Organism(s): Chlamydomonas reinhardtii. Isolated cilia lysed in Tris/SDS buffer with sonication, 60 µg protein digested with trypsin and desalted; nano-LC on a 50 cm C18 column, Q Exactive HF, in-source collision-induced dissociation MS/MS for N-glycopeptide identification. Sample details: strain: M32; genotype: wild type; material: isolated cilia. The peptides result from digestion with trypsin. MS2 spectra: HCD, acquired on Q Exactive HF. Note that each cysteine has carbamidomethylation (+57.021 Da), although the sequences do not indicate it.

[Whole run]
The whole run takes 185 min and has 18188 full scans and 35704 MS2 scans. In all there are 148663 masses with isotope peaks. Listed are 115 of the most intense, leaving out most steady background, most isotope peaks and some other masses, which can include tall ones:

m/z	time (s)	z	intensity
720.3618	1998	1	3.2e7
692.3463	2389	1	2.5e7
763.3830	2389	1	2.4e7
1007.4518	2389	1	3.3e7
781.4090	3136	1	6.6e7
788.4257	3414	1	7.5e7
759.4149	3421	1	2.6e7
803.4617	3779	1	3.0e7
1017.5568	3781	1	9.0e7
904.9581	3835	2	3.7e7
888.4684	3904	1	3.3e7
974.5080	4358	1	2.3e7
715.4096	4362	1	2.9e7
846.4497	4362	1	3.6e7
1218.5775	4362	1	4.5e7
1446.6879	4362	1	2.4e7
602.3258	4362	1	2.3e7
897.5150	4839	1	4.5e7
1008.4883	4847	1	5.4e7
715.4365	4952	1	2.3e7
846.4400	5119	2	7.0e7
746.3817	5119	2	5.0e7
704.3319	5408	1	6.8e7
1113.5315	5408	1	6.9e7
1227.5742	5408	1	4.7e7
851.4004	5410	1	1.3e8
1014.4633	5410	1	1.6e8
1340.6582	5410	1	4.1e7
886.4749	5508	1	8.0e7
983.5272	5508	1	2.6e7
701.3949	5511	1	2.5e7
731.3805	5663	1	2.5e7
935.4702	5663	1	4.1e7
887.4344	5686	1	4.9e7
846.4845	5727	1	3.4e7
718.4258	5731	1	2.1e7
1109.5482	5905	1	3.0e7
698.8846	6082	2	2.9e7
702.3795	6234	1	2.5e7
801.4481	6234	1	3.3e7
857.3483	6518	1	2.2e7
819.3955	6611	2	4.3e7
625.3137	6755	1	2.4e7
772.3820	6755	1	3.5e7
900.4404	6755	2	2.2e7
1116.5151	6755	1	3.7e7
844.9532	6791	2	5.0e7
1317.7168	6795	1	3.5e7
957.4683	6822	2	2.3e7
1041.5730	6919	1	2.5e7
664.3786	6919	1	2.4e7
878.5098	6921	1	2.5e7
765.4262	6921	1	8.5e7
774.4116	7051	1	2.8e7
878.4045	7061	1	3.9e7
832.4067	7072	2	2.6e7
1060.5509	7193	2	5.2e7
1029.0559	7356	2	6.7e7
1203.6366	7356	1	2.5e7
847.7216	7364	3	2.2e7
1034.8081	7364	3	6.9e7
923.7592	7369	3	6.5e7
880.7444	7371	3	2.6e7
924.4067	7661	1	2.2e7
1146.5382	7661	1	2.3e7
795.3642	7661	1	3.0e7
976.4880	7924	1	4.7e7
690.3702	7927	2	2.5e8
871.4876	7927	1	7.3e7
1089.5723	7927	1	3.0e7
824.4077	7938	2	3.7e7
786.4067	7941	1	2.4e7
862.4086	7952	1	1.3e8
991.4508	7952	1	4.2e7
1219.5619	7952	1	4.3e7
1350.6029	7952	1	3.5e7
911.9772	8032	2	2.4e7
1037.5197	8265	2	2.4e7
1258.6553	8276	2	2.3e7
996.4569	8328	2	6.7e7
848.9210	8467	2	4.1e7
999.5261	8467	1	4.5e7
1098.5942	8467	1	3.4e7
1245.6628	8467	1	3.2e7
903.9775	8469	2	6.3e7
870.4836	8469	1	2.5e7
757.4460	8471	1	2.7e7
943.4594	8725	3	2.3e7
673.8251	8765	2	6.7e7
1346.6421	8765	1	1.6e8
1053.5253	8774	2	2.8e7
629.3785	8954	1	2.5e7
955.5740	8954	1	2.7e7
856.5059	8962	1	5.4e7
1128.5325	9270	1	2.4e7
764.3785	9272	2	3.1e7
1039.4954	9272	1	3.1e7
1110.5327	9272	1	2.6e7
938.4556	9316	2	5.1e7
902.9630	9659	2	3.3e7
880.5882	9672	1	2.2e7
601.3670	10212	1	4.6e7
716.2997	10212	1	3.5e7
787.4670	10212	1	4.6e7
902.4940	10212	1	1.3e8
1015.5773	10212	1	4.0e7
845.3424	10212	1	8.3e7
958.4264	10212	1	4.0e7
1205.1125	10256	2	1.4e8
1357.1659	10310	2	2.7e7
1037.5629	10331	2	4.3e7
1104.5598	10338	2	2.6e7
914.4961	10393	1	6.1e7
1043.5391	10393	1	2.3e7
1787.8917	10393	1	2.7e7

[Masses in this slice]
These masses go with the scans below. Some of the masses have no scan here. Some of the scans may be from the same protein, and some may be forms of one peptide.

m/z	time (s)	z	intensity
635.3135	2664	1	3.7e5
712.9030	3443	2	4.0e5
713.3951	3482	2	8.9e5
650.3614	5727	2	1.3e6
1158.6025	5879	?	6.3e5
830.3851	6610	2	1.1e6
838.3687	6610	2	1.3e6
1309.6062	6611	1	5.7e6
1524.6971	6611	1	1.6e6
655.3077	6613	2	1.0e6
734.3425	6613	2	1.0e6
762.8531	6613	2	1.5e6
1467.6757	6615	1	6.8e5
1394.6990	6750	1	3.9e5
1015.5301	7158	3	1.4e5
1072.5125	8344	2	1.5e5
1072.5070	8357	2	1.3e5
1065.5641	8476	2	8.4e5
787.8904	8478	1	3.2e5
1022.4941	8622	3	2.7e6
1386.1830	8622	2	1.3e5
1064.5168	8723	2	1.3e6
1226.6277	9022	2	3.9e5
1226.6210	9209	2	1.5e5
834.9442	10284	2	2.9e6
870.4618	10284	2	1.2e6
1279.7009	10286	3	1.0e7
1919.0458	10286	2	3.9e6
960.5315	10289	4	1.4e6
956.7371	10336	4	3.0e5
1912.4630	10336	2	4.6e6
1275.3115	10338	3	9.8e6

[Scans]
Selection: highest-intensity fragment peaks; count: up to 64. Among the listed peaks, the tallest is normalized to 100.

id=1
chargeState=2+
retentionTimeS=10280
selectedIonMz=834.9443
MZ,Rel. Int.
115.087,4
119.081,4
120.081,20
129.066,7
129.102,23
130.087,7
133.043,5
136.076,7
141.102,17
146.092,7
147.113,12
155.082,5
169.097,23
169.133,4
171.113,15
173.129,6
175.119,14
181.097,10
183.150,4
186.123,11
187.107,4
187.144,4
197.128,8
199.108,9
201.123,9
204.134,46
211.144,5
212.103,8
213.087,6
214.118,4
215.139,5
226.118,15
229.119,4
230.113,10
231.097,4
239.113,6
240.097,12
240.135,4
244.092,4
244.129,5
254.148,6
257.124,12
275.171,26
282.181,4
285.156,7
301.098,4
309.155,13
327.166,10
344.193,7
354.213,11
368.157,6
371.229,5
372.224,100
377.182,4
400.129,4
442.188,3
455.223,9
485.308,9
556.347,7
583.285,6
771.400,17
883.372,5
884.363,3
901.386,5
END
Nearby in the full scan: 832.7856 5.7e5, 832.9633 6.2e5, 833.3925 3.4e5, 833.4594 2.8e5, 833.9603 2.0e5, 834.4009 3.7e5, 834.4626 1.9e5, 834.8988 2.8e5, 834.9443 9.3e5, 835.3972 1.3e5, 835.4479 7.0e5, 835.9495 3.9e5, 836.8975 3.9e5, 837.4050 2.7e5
Peaks accounted for:
internal AG: 129.066
y1-H2O: 129.102
y1-NH3: 130.087
C(cam) immonium: 133.043
internal PA-CO: 141.102
y1: 147.113
internal PA: 169.097
a2: 171.113
internal SL-CO: 173.129
b2-H2O: 181.097
internal LP-CO: 183.150
y2-H2O: 186.123
y2-NH3: 187.107
b2: 199.108
internal SL: 201.123
y2: 204.134
internal LP: 211.144
internal TQ-H2O: 212.103
internal PAG: 226.118
internal TQ: 230.113
internal QQ: 257.124
y3: 275.171
internal ALP: 282.181
b3-H2O: 309.155
b3: 327.166
y4-H2O: 354.213
internal ASLV: 371.229
y4: 372.224
b4: 455.223
y5: 485.308
y6: 556.347
b5: 583.285
b8-H2O: 883.372
b8-NH3: 884.363
b8: 901.386
Match: PTQQQCASLVALPAGK (0.99)

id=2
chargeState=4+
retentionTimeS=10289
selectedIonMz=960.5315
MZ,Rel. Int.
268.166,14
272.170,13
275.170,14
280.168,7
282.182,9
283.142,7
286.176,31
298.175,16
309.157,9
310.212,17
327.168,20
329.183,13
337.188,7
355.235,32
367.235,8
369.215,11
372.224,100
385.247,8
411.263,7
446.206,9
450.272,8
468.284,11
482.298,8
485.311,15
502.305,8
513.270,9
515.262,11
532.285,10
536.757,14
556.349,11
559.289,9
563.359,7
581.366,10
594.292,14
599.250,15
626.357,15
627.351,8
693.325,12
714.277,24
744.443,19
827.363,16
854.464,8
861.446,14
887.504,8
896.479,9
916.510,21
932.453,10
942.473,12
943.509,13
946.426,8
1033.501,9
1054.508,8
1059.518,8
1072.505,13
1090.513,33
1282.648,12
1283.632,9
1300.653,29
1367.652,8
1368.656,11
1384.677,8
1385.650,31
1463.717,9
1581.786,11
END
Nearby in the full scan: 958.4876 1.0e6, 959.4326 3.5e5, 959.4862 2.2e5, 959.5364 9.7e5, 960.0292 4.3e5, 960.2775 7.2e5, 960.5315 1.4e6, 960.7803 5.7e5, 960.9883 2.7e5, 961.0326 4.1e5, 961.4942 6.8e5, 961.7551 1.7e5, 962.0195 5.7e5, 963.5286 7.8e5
Peaks accounted for:
b3-H2O: 268.166
y3: 275.170
internal PVT-H2O: 280.168
internal ALP: 282.182
b3: 286.176
internal PVT: 298.175
internal PTQ-H2O: 309.157
internal LPV: 310.212
internal PTQ: 327.168
internal SQL: 329.183
internal QLI: 355.235
b4-H2O: 367.235
internal ISAP: 369.215
y4: 372.224
b4: 385.247
internal VTLP: 411.263
b5-H2O: 468.284
y5: 485.311
internal PVTSQ: 513.270
y6: 556.349
b6-H2O: 581.366
internal PVTSQL: 626.357
y17-H2O^2: 861.446
Match: TIAVTLPVTSQLIDSTGTVISAPTQQQCASLVALPAGK as its M+2 isotope (0.55)

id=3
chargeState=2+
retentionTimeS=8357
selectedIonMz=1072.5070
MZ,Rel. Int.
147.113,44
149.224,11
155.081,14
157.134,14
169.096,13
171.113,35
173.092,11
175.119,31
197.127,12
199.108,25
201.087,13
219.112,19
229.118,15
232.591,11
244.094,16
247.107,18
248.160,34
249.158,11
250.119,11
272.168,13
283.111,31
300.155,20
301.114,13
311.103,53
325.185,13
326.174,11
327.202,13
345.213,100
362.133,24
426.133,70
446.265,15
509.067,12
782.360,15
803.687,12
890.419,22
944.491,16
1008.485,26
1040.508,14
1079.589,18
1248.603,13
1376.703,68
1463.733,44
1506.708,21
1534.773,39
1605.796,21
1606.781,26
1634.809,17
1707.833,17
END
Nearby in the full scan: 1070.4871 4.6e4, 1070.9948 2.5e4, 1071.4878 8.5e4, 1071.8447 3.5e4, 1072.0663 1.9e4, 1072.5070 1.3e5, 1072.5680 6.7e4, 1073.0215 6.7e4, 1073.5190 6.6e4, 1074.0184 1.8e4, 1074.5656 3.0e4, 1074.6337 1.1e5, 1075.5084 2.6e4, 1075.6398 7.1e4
Peaks accounted for:
y1: 147.113
internal AT-H2O: 155.081
internal PA: 169.096
internal TP-CO: 171.113
internal AT: 173.092
internal TP: 199.108
internal AE: 201.087
internal DL: 229.118
b2-CH4SO: 247.107
y2: 248.160
a2: 283.111
internal DLA: 300.155
b2: 311.103
y3-H2O: 327.202
y3: 345.213
b3-CH4SO: 362.133
b3: 426.133
y4: 446.265
y8: 782.360
precursor-CH4SO^2: 1040.508
y14: 1376.703
y15: 1463.733
b15-CH4SO: 1506.708
y16: 1534.773
y17: 1605.796
Match: M[+15.9949]YDLAASPAEILAADGATPTK with a sodium ion in place of a proton (+21.982 Da) (unlocalised) (0.90)

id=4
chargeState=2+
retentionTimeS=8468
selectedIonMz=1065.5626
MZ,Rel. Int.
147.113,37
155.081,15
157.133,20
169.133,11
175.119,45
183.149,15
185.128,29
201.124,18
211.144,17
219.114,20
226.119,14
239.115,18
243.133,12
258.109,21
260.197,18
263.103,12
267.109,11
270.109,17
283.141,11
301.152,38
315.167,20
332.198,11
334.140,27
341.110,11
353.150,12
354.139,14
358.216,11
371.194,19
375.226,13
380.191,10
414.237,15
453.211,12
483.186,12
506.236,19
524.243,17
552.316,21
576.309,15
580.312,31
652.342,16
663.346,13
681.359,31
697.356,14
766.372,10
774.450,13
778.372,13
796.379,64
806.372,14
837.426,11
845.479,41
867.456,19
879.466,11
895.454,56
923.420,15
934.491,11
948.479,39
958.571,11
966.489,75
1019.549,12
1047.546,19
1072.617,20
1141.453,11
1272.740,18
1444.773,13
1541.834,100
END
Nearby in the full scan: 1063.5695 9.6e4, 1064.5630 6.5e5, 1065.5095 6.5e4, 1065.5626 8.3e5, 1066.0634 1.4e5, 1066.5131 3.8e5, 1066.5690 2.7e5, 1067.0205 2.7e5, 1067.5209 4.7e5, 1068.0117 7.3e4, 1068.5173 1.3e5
Peaks accounted for:
a2: 157.133
y1: 175.119
b2: 185.128
internal APG: 226.119
internal AAD: 258.109
internal PGD: 270.109
internal TVN: 315.167
internal ADF: 334.140
b4: 371.194
y7: 774.450
y8: 845.479
y9: 958.571
y10: 1072.617
y12: 1272.740
y14: 1444.773
y15: 1541.834
Match: LAADFAPGDTVNIASGQTLLR (0.99)

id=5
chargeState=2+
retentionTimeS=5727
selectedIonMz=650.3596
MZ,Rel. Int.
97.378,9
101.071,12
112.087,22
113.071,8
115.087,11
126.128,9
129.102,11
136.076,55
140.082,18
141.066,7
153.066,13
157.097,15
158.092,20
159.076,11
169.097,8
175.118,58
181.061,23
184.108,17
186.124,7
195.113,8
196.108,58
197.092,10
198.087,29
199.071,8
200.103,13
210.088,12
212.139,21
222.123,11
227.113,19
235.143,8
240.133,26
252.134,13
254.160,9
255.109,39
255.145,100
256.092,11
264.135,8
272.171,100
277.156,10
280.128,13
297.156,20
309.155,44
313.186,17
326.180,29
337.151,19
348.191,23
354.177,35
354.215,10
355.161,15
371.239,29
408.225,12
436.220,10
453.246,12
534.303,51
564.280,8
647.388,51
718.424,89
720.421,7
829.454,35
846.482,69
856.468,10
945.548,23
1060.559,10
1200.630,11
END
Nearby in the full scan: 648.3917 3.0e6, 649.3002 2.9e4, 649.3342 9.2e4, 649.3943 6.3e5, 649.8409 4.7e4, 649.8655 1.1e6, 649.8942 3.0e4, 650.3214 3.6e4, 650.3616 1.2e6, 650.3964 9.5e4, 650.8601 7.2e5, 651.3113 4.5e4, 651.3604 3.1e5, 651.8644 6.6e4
Peaks accounted for:
Q immonium: 101.071
R-NH3 immonium: 112.087
a2: 129.102
Y immonium: 136.076
internal GT-H2O: 141.066
b2: 157.097
y1-NH3: 158.092
internal GT: 159.076
internal N[-17.0265]V-CO: 169.097
y1: 175.118
internal TN[-17.0265]-H2O: 181.061
internal N[-17.0265]V: 197.092
internal TN[-17.0265]: 199.071
internal QA: 200.103
b3-H2O: 240.133
y2-H2O: 254.160
y2-NH3: 255.145
internal GTN[-17.0265]: 256.092
y2: 272.171
internal LY: 277.156
internal QAL: 313.186
b4-H2O: 337.151
internal ALY: 348.191
y3-NH3: 354.215
b4: 355.161
y3: 371.239
b5-H2O: 436.220
y4: 534.303
b6-H2O: 564.280
y5: 647.388
y6: 718.424
y7-NH3: 829.454
y7: 846.482
y8: 945.548
y11: 1200.630
Match: VGTN[-17.0265]VQALYVPR (0.75)

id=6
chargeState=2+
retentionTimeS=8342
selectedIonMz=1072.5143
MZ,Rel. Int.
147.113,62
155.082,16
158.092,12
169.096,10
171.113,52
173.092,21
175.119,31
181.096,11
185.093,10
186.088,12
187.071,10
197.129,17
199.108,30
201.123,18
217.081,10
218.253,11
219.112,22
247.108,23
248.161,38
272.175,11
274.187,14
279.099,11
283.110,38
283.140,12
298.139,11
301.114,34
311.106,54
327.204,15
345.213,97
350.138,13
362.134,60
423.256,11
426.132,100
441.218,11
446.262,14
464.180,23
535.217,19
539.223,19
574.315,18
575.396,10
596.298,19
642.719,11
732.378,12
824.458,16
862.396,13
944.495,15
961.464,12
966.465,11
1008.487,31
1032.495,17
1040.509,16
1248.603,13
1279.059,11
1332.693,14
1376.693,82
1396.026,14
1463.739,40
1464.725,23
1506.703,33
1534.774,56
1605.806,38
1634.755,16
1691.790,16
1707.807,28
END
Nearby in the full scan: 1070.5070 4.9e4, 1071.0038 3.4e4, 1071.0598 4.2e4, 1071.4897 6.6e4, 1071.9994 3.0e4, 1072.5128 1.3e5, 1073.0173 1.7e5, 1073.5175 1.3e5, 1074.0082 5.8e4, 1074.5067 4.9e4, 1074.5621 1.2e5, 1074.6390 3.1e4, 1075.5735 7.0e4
Same precursor as scan 3 and at about the same time. A modification may sit on another residue here, which would move the fragments between the two sites. Recurring here: scan 3's y1, y2, y3, y4, y14, y15, y16 and y17.
Peaks accounted for:
y1: 147.113
internal AT-H2O: 155.082
internal PA: 169.096
internal TP-CO: 171.113
internal AT: 173.092
internal TP-H2O: 181.096
internal SP: 185.093
internal AD: 187.071
internal TP: 199.108
b2-CH4SO: 247.108
y2: 248.161
internal YD: 279.099
a2: 283.110
b2: 311.106
y3-H2O: 327.204
y3: 345.213
b3-CH4SO: 362.134
b3: 426.132
y4: 446.262
b4: 539.223
y6: 574.315
y12-NH3^2: 596.298
y15^2: 732.378
y10: 944.495
precursor-CH4SO^2: 1040.509
y14: 1376.693
y15: 1463.739
b15-CH4SO: 1506.703
y16: 1534.774
y17: 1605.806
Match: M[+15.9949]YDLAASPAEILAADGATPTK, carrying a sodium ion in place of a proton (+21.982 Da) at an undetermined site (0.90)

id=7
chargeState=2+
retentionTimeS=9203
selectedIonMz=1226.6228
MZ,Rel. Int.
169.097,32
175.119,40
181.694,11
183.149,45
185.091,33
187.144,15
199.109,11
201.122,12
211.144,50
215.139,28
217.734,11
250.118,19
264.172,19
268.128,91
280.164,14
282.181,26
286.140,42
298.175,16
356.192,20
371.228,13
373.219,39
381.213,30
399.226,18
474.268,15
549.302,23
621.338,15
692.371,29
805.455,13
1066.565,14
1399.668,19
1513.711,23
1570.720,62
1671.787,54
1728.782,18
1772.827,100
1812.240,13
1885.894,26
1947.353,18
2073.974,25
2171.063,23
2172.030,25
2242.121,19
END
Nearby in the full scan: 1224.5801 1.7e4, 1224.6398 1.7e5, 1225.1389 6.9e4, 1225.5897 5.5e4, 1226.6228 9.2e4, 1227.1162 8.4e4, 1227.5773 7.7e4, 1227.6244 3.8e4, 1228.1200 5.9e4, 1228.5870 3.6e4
Peaks accounted for:
internal PA: 169.097
y1: 175.119
a2: 183.149
internal PS: 185.091
internal TI-CO: 187.144
internal TP: 199.109
b2: 211.144
internal TI: 215.139
b3-H2O: 264.172
internal PST-H2O: 268.128
b3: 282.181
internal PST: 286.140
y3-NH3: 356.192
y3: 373.219
internal PSTI: 399.226
y4: 474.268
b6-H2O: 549.302
y5: 621.338
y6: 692.371
y7: 805.455
y9: 1066.565
y13: 1513.711
y14: 1570.720
y15: 1671.787
y16: 1772.827
y17: 1885.894
y19: 2073.974
y20: 2171.063
Match: LPAPSTITTGN[+0.9840]TCANFLAFTPTR (0.25) / LPAPSTITTGNTCAN[+0.9840]FLAFTPTR (0.15)
These differ only in where the modification sits.

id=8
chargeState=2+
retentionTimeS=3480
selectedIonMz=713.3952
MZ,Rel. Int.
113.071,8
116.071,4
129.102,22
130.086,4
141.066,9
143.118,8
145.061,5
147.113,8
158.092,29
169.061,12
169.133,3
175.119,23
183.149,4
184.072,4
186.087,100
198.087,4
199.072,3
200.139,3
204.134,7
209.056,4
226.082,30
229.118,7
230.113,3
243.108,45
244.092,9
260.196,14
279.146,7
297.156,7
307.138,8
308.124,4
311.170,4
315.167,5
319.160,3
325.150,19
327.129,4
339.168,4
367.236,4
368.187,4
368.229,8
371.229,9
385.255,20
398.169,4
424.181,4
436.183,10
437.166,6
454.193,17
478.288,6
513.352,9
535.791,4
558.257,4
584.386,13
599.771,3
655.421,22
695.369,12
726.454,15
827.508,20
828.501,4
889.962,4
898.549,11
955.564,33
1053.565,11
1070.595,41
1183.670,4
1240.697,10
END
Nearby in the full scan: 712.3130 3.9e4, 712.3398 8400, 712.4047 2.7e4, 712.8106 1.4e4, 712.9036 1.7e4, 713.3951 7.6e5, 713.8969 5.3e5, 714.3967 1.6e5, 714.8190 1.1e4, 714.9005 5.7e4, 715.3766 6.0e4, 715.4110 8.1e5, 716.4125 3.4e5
Peaks accounted for:
a2: 158.092
b2-NH3: 169.061
y1: 175.119
b2: 186.087
internal AK: 200.139
b3-NH3: 226.082
internal LN[+0.9840]: 229.118
internal GAT: 230.113
b3: 243.108
internal N[+0.9840]GA: 244.092
internal ATAA: 315.167
b4-NH3: 339.168
y3-NH3: 368.229
y3: 385.255
b5-NH3: 454.193
y10^2: 478.288
y4: 513.352
y5: 584.386
y6: 655.421
y7: 726.454
y8: 827.508
y9: 898.549
y10: 955.564
y11-NH3: 1053.565
y11: 1070.595
y12: 1183.670
y13: 1240.697
Match: NAGLN[+0.9840]GATAAAKPLR (0.99)

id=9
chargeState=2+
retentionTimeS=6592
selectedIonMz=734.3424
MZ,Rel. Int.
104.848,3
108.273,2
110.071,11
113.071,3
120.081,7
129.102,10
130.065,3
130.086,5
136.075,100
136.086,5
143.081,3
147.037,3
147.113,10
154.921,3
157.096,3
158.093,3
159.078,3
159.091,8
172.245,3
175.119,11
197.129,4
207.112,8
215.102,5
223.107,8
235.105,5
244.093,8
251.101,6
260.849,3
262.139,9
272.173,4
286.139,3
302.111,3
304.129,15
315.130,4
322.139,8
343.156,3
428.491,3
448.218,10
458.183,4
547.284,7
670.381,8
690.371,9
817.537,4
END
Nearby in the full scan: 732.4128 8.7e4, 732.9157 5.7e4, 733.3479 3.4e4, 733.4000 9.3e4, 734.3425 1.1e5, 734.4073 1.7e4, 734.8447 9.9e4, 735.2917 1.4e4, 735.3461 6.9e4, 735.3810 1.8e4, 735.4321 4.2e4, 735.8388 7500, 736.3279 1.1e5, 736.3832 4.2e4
Peaks accounted for:
y1-H2O: 129.102
y1-NH3: 130.086
Y immonium: 136.075
internal AA: 143.081
y1: 147.113
b2: 159.078
W immonium: 159.091
internal YA-CO: 207.112
internal VD: 215.102
internal SY-CO: 223.107
internal YA: 235.105
internal AGD: 244.093
internal SY: 251.101
y2: 262.139
internal DAV: 286.139
internal WD: 302.111
b3-H2O: 304.129
internal AAGD: 315.130
b3: 322.139
y3: 448.218
y4: 547.284
Match: ASYAAGDAVDVWDK (0.85)

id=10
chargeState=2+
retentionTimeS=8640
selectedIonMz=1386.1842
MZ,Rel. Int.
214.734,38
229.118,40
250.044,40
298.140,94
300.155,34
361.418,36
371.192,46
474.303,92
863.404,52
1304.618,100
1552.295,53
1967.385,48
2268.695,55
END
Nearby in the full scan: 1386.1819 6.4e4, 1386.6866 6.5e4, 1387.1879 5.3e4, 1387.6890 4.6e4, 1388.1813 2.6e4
Peaks accounted for:
b2: 229.118
internal PAE: 298.140
b3: 300.155
b4: 371.192
y4: 474.303
y7: 863.404
y11: 1304.618
Match: DLAASPAEILAADGATPTKDNCDSVIR (0.60)

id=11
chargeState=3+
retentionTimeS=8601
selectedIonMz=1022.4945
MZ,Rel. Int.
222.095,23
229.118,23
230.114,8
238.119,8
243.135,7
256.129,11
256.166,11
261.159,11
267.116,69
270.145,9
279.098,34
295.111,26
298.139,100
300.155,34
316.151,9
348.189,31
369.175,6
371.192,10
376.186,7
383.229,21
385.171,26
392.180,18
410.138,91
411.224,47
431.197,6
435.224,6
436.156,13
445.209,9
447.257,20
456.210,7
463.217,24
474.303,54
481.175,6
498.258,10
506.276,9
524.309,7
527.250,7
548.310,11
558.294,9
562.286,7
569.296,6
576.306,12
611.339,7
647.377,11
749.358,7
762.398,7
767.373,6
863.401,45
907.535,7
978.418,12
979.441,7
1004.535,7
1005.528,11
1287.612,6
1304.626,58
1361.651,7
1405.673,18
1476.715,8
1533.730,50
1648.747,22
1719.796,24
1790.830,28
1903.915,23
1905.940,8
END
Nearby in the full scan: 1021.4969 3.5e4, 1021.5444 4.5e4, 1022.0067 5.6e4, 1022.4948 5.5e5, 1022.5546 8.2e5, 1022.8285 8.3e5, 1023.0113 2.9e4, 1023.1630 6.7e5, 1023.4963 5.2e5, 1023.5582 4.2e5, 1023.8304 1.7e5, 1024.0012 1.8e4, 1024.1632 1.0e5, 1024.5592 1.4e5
Peaks accounted for:
internal DL: 229.118
internal AAS: 230.114
internal ASP-H2O: 238.119
internal EI: 243.135
internal ASP: 256.129
internal LAA: 256.166
a2: 267.116
internal ATP: 270.145
internal YD: 279.098
b2: 295.111
internal PAE: 298.139
internal DLA: 300.155
internal DLAA: 371.192
internal SPAE: 385.171
internal YDL: 392.180
b3: 410.138
internal PAEI: 411.224
internal YDLA: 463.217
y4: 474.303
internal PAEIL: 524.309
y6: 749.358
y14^2: 767.373
y7: 863.401
y11: 1304.626
y12: 1405.673
y13: 1476.715
y14: 1533.730
y15: 1648.747
y16: 1719.796
y17: 1790.830
y18: 1903.915
Match: MYDLAASPAEILAADGATPTKDNCDSVIR (0.99)

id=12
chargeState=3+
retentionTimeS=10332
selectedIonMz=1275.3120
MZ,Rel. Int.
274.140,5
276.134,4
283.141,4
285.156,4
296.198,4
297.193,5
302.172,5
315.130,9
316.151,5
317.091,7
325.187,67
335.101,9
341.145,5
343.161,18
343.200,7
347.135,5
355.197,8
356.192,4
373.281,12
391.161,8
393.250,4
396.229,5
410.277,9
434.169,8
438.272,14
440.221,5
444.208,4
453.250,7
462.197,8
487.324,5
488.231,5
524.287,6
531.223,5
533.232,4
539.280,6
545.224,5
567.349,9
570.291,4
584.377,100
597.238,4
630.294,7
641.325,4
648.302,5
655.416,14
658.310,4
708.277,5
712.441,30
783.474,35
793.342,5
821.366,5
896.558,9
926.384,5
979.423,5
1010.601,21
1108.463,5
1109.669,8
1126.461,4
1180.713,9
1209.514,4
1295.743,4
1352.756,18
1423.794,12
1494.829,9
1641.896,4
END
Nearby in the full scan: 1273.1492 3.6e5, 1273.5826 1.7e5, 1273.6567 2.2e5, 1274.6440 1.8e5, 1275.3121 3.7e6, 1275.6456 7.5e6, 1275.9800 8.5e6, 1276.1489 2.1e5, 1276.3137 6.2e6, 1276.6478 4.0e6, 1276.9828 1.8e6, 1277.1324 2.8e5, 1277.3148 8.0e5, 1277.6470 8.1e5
Peaks accounted for:
internal TAT: 274.140
internal QF: 276.134
internal APN: 283.141
internal AVN: 285.156
b3: 302.172
internal AAGD: 315.130
internal TVD: 316.151
internal SSC-H2O: 317.091
internal PNL: 325.187
internal SSC: 335.101
internal VDQ: 343.161
internal TQL: 343.200
internal NIAG: 356.192
y3: 373.281
internal DQF: 391.161
internal SSCV: 434.169
internal PNLL: 438.272
internal TVDQ: 444.208
internal DQFA: 462.197
y4: 487.324
b5-H2O: 531.223
y5-NH3: 567.349
y5: 584.377
b6-H2O: 630.294
b6: 648.302
y6: 655.416
y7: 712.441
y8: 783.474
y9: 896.558
b9-H2O: 979.423
y10: 1010.601
b10-H2O: 1108.463
y11: 1109.669
y12: 1180.713
b11-H2O: 1209.514
y13: 1295.743
y14: 1352.756
y15: 1423.794
y16: 1494.829
y17: 1641.896
Match: TISSCVYDAETQLVTATVDQFAAGDAVNIAGAPNLLK (0.99)

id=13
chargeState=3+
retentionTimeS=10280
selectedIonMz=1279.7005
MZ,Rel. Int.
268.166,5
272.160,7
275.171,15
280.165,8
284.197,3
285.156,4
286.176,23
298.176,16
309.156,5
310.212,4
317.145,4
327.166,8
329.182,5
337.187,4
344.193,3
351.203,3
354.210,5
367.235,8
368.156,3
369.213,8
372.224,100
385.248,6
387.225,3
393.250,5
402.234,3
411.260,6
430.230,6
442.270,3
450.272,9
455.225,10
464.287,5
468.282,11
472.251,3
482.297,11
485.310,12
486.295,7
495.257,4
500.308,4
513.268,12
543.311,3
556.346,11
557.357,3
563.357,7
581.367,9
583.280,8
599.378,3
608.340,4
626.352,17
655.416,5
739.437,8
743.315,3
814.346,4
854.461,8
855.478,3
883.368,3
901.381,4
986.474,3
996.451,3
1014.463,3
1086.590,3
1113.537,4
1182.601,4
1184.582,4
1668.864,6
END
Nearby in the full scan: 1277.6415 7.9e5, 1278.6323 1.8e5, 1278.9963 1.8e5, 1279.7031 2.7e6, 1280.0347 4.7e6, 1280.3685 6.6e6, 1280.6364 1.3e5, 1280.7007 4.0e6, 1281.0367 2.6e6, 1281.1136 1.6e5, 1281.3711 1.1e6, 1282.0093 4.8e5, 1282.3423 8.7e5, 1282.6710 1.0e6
Against scan 1, the neutral mass is about 2168.21 Da heavier. The two peak together, so the shorter may have broken off the longer in the ion source. Shared peaks include scan 1's y3, y4, y5 and y6.
Peaks accounted for:
b3-H2O: 268.166
internal AVT: 272.160
y3: 275.171
internal PVT-H2O: 280.165
internal IAV: 284.197
b3: 286.176
internal PVT: 298.176
internal PTQ-H2O: 309.156
internal LPV: 310.212
internal TSQ: 317.145
internal PTQ: 327.166
internal SQL: 329.182
b4-H2O: 367.235
internal ISAP: 369.213
y4: 372.224
b4: 385.248
internal VTLP: 411.260
internal TSQL: 430.230
internal SQLI: 442.270
internal PTQQ: 455.225
b5-H2O: 468.282
y5: 485.310
b5: 486.295
internal PVTSQ: 513.268
y6: 556.346
b6-H2O: 581.367
internal PTQQQ: 583.280
b6: 599.378
internal PVTSQL: 626.352
y7: 655.416
internal PTQQQC: 743.315
y11: 1086.590
y16: 1668.864
Match: TIAVTLPVTSQLIDSTGTVISAPTQQQCASLVALPAGK (0.90)

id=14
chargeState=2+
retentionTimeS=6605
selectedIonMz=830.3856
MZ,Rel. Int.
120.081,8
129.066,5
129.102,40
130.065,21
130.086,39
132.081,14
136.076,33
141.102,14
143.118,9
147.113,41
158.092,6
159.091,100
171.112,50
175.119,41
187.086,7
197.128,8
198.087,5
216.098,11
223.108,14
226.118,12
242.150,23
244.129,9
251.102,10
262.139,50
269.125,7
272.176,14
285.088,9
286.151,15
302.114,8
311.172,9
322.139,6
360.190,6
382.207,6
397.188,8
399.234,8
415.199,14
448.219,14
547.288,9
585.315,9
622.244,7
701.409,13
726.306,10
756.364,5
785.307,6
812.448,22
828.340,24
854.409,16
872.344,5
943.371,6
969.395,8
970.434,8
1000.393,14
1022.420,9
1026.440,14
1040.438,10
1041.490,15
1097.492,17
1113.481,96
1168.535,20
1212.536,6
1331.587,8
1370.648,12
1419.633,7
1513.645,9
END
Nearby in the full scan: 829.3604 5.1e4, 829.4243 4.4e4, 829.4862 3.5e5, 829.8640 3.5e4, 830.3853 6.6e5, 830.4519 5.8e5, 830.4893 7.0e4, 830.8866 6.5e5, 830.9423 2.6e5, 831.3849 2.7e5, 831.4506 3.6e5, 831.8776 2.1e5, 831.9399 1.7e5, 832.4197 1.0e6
Compared with scan 9, this peptide measures about 192.09 Da heavier. Recurring here: scan 9's y1, y2, y3 and y4.
Peaks accounted for:
internal GA: 129.066
y1-H2O: 129.102
y1-NH3: 130.086
Y immonium: 136.076
a2: 143.118
y1: 147.113
W immonium: 159.091
b2: 171.112
internal GAS-H2O: 198.087
internal GAS: 216.098
internal SY-CO: 223.108
b3: 242.150
y2-H2O: 244.129
internal SY: 251.102
y2: 262.139
internal WD: 302.114
b4-H2O: 311.172
internal ASY: 322.139
y3: 448.219
y4: 547.288
y7: 854.409
y9: 1026.440
y10: 1097.492
b12: 1113.481
y11: 1168.535
b13: 1212.536
y12: 1331.587
b15: 1513.645
Match: LGASYAAGDAVDVWDK and a sodium ion in place of a proton (+21.982 Da), position not fixed by the fragments (0.90)

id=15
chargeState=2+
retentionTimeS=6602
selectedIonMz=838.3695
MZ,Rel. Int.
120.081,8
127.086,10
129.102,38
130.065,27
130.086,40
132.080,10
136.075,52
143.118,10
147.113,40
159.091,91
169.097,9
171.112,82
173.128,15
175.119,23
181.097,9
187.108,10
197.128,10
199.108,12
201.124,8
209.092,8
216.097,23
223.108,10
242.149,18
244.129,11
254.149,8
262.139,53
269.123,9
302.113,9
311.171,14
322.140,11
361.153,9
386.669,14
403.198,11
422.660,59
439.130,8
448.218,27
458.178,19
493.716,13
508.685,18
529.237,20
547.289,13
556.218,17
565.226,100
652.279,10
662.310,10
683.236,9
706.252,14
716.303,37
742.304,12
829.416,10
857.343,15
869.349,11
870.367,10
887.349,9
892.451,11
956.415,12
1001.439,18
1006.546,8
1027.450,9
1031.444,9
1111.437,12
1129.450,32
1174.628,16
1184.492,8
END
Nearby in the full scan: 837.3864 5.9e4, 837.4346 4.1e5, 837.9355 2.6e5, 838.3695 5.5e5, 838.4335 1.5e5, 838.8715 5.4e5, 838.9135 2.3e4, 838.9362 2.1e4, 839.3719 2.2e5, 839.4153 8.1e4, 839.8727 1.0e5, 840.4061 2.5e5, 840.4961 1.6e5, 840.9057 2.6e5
Compared with scan 14, the neutral mass is about 15.97 Da heavier. Recurring here: scan 14's b2, b3, y1, y2, y3 and y4. Shifted by that mass: that scan's b12 to 1129.450, y11 to 1184.492.
Peaks accounted for:
y1-H2O: 129.102
y1-NH3: 130.086
Y immonium: 136.075
a2: 143.118
y1: 147.113
W immonium: 159.091
b2: 171.112
internal GAS: 216.097
b3: 242.149
y2-H2O: 244.129
y2: 262.139
b4-H2O: 311.171
internal ASY: 322.140
y3: 448.218
y4: 547.289
y5: 662.310
b12-H2O: 1111.437
b12: 1129.450
y11: 1184.492
Match: LGASYAAGDAVDVWDK + a calcium ion in place of two protons (+37.947 Da) (site open) (0.90)

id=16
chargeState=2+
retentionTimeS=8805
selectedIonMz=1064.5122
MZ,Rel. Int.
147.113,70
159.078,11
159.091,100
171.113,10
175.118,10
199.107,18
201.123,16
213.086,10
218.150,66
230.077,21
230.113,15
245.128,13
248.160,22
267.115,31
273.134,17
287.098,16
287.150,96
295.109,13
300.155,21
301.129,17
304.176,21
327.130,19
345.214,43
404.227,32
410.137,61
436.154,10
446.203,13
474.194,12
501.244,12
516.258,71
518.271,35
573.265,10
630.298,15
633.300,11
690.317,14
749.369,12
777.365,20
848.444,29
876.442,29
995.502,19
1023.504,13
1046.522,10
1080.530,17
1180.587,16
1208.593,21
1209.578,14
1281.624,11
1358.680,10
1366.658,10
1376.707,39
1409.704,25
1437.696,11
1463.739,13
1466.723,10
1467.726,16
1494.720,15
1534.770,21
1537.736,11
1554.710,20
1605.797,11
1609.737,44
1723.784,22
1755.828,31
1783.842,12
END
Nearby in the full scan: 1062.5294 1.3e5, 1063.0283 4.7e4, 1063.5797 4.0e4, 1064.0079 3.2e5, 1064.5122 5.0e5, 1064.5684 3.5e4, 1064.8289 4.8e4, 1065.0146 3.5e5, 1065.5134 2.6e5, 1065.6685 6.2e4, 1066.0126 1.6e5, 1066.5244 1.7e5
Relative to scan 3, this peptide measures about 15.99 Da lighter. Shared peaks include scan 3's y1, y2, y3, y14, y15, y16 and y17. Moved by the same mass: scan 3's b2 to 295.109, b3 to 410.137.
Peaks accounted for:
y1: 147.113
internal AAS: 230.113
y2: 248.160
a2: 267.115
b2: 295.109
internal DLA: 300.155
y3: 345.214
b3: 410.137
y12: 1208.593
y14-H2O: 1358.680
y14: 1376.707
y15: 1463.739
y16: 1534.770
b15: 1554.710
y17: 1605.797
a18: 1755.828
b18: 1783.842
Match: MYDLAASPAEILAADGATPTK with a sodium ion in place of a proton (+21.982 Da); the site is not settled (0.90)

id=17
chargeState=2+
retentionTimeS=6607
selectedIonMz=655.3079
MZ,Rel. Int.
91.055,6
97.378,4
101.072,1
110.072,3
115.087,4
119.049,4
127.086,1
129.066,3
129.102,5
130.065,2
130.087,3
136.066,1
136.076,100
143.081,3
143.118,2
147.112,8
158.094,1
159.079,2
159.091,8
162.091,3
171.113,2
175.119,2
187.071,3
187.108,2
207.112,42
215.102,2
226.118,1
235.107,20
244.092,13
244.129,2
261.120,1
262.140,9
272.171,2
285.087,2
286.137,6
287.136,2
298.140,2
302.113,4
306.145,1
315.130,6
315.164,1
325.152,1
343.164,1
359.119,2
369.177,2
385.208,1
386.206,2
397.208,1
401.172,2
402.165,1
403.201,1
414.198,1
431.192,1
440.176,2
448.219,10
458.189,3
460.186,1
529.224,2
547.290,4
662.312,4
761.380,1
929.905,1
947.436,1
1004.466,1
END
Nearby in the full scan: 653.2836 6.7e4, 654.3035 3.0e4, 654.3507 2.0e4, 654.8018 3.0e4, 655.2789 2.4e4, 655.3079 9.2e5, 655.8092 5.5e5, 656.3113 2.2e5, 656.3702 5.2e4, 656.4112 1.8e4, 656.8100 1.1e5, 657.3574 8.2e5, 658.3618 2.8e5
Compared with scan 9, this peptide measures about 158.07 Da lighter. The two peak together, so the shorter may have broken off the longer in the ion source. Recurring here: scan 9's y1, y2, y3 and y4.
Peaks accounted for:
internal AG-CO: 101.072
internal AA-CO: 115.087
internal AG: 129.066
y1-H2O: 129.102
y1-NH3: 130.087
Y immonium: 136.076
internal AA: 143.081
internal AV-CO: 143.118
y1: 147.112
W immonium: 159.091
internal AV: 171.113
internal DA: 187.071
internal VD-CO: 187.108
a2: 207.112
internal VD: 215.102
b2: 235.107
internal AGD: 244.092
y2-H2O: 244.129
y2: 262.140
internal DAV: 286.137
internal WD: 302.113
b3: 306.145
internal AAGD: 315.130
internal AVDV: 385.208
y3-NH3: 431.192
y3: 448.219
b5-H2O: 460.186
y4: 547.290
y5: 662.312
y6: 761.380
y8: 947.436
y9: 1004.466
Match: YAAGDAVDVWDK (0.99)

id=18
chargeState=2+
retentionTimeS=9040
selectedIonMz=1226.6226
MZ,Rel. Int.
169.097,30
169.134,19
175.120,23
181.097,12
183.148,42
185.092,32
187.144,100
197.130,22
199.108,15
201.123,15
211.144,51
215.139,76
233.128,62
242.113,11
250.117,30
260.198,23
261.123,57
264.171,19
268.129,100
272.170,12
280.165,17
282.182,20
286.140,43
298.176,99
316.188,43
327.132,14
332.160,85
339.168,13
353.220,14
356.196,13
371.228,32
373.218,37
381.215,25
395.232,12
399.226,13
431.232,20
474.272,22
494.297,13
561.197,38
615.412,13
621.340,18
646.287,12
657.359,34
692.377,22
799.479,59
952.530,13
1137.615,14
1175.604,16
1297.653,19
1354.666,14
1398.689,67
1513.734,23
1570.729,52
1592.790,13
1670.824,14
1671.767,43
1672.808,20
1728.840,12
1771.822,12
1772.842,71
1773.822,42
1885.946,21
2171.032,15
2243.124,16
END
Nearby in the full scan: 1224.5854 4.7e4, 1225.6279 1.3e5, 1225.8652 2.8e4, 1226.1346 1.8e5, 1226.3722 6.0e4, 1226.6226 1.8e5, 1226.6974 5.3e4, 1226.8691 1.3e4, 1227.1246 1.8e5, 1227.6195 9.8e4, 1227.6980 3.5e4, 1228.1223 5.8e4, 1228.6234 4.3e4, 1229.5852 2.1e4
Peaks accounted for:
y1: 175.120
a2: 183.148
b2: 211.144
b3-H2O: 264.171
internal PST-H2O: 268.129
b3: 282.182
internal PST: 286.140
internal TIT-H2O: 298.176
internal TIT: 316.188
y3-NH3: 356.196
y3: 373.218
internal PSTI: 399.226
y4: 474.272
y5: 621.340
y6: 692.377
y8: 952.530
y10: 1137.615
y11: 1297.653
y12: 1398.689
y13: 1513.734
y14: 1570.729
y15: 1671.767
y16: 1772.842
y17: 1885.946
y20: 2171.032
Match: LPAPSTITTGN[+0.9840]TCANFLAFTPTR (0.99)

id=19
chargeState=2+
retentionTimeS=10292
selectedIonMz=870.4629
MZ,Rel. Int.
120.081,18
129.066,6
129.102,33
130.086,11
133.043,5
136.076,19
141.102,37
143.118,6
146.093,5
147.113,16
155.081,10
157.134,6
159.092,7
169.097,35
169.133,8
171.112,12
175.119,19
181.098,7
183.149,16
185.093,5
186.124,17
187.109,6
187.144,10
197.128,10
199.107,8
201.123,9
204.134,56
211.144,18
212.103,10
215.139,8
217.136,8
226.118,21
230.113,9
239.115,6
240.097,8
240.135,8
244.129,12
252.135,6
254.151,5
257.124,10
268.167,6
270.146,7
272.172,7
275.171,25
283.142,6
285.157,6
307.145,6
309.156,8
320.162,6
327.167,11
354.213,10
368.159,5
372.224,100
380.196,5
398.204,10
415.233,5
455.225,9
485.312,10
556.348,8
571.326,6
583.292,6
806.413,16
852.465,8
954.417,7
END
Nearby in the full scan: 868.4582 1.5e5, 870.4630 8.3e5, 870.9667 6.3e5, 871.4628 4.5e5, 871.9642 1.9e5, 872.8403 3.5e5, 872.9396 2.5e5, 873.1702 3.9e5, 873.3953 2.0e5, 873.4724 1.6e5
Relative to scan 1, this peptide measures about 71.04 Da heavier. The two peak together, so the shorter may have broken off the longer in the ion source. Shared peaks include scan 1's y1, y2, y3, y4, y5 and y6. Moved by the same mass: that scan's b2 to 270.146 (b3 here), b3 to 398.204 (b4 here).
Peaks accounted for:
internal AG: 129.066
y1-H2O: 129.102
y1-NH3: 130.086
C(cam) immonium: 133.043
a2: 141.102
internal VA-CO: 143.118
y1: 147.113
b2: 169.097
internal VA: 171.112
internal PT-H2O: 181.098
internal LP-CO: 183.149
y2-H2O: 186.124
y2-NH3: 187.109
internal PT: 199.107
internal SL: 201.123
y2: 204.134
internal LP: 211.144
internal TQ-H2O: 212.103
internal PAG: 226.118
internal TQ: 230.113
b3-H2O: 252.135
internal QQ: 257.124
b3: 270.146
y3: 275.171
internal PTQ-H2O: 309.156
internal PTQ: 327.167
y4-H2O: 354.213
y4: 372.224
b4-H2O: 380.196
b4: 398.204
internal PTQQ: 455.225
y5: 485.312
y6: 556.348
b9-H2O: 954.417
Match: APTQQQCASLVALPAGK (0.99)

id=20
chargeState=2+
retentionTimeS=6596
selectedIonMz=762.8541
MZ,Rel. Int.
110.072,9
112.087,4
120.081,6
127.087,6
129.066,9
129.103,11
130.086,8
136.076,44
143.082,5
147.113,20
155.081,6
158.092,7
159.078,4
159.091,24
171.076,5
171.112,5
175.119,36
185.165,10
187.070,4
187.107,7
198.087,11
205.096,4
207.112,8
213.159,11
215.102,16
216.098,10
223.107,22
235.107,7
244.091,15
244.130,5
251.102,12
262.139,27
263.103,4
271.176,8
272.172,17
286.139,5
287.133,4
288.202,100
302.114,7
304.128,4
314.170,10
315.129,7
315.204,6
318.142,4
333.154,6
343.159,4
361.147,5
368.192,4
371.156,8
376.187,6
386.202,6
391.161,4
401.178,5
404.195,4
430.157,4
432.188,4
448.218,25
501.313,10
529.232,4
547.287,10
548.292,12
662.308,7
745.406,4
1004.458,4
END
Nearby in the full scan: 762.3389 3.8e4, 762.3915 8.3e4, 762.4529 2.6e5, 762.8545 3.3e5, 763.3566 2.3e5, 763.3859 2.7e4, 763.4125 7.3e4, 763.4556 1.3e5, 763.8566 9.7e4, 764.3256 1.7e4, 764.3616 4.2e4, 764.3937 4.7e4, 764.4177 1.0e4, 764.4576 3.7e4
Relative to scan 9, this peptide measures about 57.02 Da heavier. The two peak together, so the shorter may have broken off the longer in the ion source. Recurring here: that scan's y1, y2, y3 and y4. Shifted by that mass: that scan's b2 to 216.098 (b3 here).
Peaks accounted for:
b2: 129.066
y1-H2O: 129.103
y1-NH3: 130.086
Y immonium: 136.076
y1: 147.113
W immonium: 159.091
b3-H2O: 198.087
b3: 216.098
internal AGD: 244.091
y2-H2O: 244.130
y2: 262.139
internal DAV: 286.139
internal VDV: 314.170
internal AAGD: 315.129
internal GDAV: 343.159
b4-H2O: 361.147
internal DVW: 401.178
b5-H2O: 432.188
y3: 448.218
y4: 547.287
y5: 662.308
y9: 1004.458
Match: GASYAAGDAVDVWDK (0.99)

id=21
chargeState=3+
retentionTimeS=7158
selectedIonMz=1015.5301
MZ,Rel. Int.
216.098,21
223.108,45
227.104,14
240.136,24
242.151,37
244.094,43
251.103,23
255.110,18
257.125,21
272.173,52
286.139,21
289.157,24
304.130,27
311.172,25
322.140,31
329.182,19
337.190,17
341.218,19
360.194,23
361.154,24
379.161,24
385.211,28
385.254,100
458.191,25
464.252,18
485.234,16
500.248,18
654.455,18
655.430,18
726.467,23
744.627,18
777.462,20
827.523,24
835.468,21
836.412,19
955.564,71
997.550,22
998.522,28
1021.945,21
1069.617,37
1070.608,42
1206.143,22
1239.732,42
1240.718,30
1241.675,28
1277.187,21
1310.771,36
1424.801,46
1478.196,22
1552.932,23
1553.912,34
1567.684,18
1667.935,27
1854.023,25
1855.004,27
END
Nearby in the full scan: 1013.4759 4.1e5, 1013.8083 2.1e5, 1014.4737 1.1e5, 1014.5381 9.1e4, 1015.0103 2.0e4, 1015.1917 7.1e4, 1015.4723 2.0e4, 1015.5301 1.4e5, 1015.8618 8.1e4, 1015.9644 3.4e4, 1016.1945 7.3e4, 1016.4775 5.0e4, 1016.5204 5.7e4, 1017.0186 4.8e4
Peaks accounted for:
internal GAS: 216.098
b3: 242.151
internal AGD: 244.094
internal ASY-H2O: 304.130
b4-H2O: 311.172
internal ASY: 322.140
b4: 329.182
internal GASY: 379.161
internal AVDV: 385.211
y3: 385.254
y6: 655.430
y7: 726.467
y8: 827.523
y10: 955.564
y11: 1069.617
y13: 1239.732
y14: 1310.771
y15: 1424.801
y16: 1552.932
y17: 1667.935
y18: 1854.023
Match: LGASYAAGDAVDVWDKNAGLNGATAAAKPLR as its M+1 isotope (0.85)

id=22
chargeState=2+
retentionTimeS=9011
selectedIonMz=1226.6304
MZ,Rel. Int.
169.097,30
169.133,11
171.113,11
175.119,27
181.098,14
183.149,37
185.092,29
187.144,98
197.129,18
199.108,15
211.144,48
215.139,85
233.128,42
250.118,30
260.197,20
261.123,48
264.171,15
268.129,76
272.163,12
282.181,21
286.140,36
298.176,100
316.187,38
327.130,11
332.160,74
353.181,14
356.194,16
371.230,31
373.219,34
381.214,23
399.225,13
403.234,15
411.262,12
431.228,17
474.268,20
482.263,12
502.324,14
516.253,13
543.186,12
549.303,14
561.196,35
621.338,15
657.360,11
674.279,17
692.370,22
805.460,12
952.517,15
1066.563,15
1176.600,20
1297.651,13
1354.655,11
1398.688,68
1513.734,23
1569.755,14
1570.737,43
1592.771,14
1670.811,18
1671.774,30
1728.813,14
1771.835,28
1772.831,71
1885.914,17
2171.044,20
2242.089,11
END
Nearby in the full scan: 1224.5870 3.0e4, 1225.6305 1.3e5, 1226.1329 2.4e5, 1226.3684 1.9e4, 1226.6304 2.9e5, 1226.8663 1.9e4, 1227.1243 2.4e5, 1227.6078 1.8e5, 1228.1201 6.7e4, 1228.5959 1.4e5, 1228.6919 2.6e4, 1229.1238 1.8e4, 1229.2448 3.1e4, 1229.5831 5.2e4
Same precursor as scan 18 and at about the same time. Shared peaks include that scan's y11, y12, y13, y14, y15, y16, y17 and y20.
Peaks accounted for:
y1: 175.119
a2: 183.149
b2: 211.144
b3-H2O: 264.171
internal PST-H2O: 268.129
b3: 282.181
internal PST: 286.140
internal TIT-H2O: 298.176
internal TIT: 316.187
internal PAPS: 353.181
y3-NH3: 356.194
y3: 373.219
internal PSTI: 399.225
y4: 474.268
b6-H2O: 549.303
y5: 621.338
y6: 692.370
y7: 805.460
y8: 952.517
y9: 1066.563
y11: 1297.651
y12: 1398.688
y13: 1513.734
y14: 1570.737
y15: 1671.774
y16: 1772.831
y17: 1885.914
y20: 2171.044
y21: 2242.089
Match: LPAPSTITTGN[+0.9840]TCANFLAFTPTR (0.90)

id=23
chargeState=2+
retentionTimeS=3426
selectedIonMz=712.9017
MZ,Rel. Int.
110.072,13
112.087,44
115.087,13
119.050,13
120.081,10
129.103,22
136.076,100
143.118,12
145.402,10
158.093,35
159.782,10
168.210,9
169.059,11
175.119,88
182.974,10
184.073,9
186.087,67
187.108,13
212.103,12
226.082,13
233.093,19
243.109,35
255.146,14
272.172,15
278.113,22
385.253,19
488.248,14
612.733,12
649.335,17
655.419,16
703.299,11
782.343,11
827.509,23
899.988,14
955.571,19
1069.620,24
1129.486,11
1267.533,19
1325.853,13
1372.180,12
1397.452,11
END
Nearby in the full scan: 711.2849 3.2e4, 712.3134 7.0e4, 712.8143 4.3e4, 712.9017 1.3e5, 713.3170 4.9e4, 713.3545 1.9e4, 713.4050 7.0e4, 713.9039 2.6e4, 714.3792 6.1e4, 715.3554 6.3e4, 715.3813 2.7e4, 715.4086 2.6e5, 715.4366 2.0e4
Compared with scan 8, this peptide measures about 0.99 Da lighter. The peaks in common include that scan's b2, b3, y1, y3, y6, y8 and y10. Shifted by that mass: scan 8's y11 to 1069.620.
Peaks accounted for:
R-NH3 immonium: 112.087
a2: 158.093
b2-NH3: 169.059
y1: 175.119
b2: 186.087
b3-NH3: 226.082
b3: 243.109
y3: 385.253
y6: 655.419
y8: 827.509
y10: 955.571
y11: 1069.620
Match: NAGLNGATAAAKPLR (0.99)

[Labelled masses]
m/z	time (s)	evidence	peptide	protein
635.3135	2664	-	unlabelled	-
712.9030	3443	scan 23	NAGLNGATAAAKPLR	Uncharacterized protein (A0A2K3DCH9)
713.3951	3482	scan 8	NAGLN[+0.9840]GATAAAKPLR	Uncharacterized protein (A0A2K3DCH9)
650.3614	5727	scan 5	VGTN[-17.0265]VQALYVPR (uncertain)	Uncharacterized protein (A0A2K3DCH9), if the peptide is right
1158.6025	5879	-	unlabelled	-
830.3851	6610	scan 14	LGASYAAGDAVDVWDK plus a sodium ion in place of a proton (+21.982 Da), site not determined	Uncharacterized protein (A0A2K3DCH9)
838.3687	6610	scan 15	LGASYAAGDAVDVWDK and a calcium ion in place of two protons (+37.947 Da), position not fixed by the fragments	Uncharacterized protein (A0A2K3DCH9)
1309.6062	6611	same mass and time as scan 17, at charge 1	YAAGDAVDVWDK	Uncharacterized protein (A0A2K3DCH9)
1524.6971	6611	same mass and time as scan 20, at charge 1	GASYAAGDAVDVWDK	Uncharacterized protein (A0A2K3DCH9)
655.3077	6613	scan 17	YAAGDAVDVWDK	Uncharacterized protein (A0A2K3DCH9)
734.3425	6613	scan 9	ASYAAGDAVDVWDK	Uncharacterized protein (A0A2K3DCH9)
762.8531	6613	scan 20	GASYAAGDAVDVWDK	Uncharacterized protein (A0A2K3DCH9)
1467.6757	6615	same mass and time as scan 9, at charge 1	ASYAAGDAVDVWDK	Uncharacterized protein (A0A2K3DCH9)
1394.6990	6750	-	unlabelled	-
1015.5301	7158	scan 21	LGASYAAGDAVDVWDKNAGLNGATAAAKPLR as its M+1 isotope	Uncharacterized protein (A0A2K3DCH9)
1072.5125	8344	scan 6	M[+15.9949]YDLAASPAEILAADGATPTK, carrying a sodium ion in place of a proton (+21.982 Da) at an undetermined site	Uncharacterized protein (A0A2K3DCH9)
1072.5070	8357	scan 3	M[+15.9949]YDLAASPAEILAADGATPTK plus a sodium ion in place of a proton (+21.982 Da), site not determined	Uncharacterized protein (A0A2K3DCH9)
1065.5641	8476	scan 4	LAADFAPGDTVNIASGQTLLR	Uncharacterized protein (A0A2K3DCH9)
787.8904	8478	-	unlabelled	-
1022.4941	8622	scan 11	MYDLAASPAEILAADGATPTKDNCDSVIR	Uncharacterized protein (A0A2K3DCH9)
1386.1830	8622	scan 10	DLAASPAEILAADGATPTKDNCDSVIR (uncertain)	Uncharacterized protein (A0A2K3DCH9), if the peptide is right
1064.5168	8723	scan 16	MYDLAASPAEILAADGATPTK plus a sodium ion in place of a proton (+21.982 Da), site not determined	Uncharacterized protein (A0A2K3DCH9)
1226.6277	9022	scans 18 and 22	LPAPSTITTGN[+0.9840]TCANFLAFTPTR	Uncharacterized protein (A0A2K3DCH9)
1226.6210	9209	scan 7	LPAPSTITTGN[+0.9840]TCANFLAFTPTR (only a guess)	Uncharacterized protein (A0A2K3DCH9), if the peptide is right
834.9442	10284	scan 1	PTQQQCASLVALPAGK	Uncharacterized protein (A0A2K3DCH9)
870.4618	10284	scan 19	APTQQQCASLVALPAGK	Uncharacterized protein (A0A2K3DCH9)
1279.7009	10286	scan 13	TIAVTLPVTSQLIDSTGTVISAPTQQQCASLVALPAGK	Uncharacterized protein (A0A2K3DCH9)
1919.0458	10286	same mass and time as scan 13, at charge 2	TIAVTLPVTSQLIDSTGTVISAPTQQQCASLVALPAGK	Uncharacterized protein (A0A2K3DCH9)
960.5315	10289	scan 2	TIAVTLPVTSQLIDSTGTVISAPTQQQCASLVALPAGK as its M+2 isotope (uncertain)	Uncharacterized protein (A0A2K3DCH9), if the peptide is right
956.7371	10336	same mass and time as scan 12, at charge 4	TISSCVYDAETQLVTATVDQFAAGDAVNIAGAPNLLK	Uncharacterized protein (A0A2K3DCH9)
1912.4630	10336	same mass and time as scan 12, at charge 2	TISSCVYDAETQLVTATVDQFAAGDAVNIAGAPNLLK	Uncharacterized protein (A0A2K3DCH9)
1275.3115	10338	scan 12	TISSCVYDAETQLVTATVDQFAAGDAVNIAGAPNLLK	Uncharacterized protein (A0A2K3DCH9)

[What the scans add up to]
- Scans 1, 3, 4, 6, 8, 9, 11, 12, 13, 14, 15, 16, 17, 18, 19, 20, 21, 22 and 23: 14 peptides of Uncharacterized protein (CHLRE_09g392867v5, A0A2K3DCH9). These scans cover residues 2506-2565, 2680-2710, 2742-2779, 2797-2817 and 2869-2897 of its 4389 residues. Scans 2, 5, 7 and 10 may belong here too.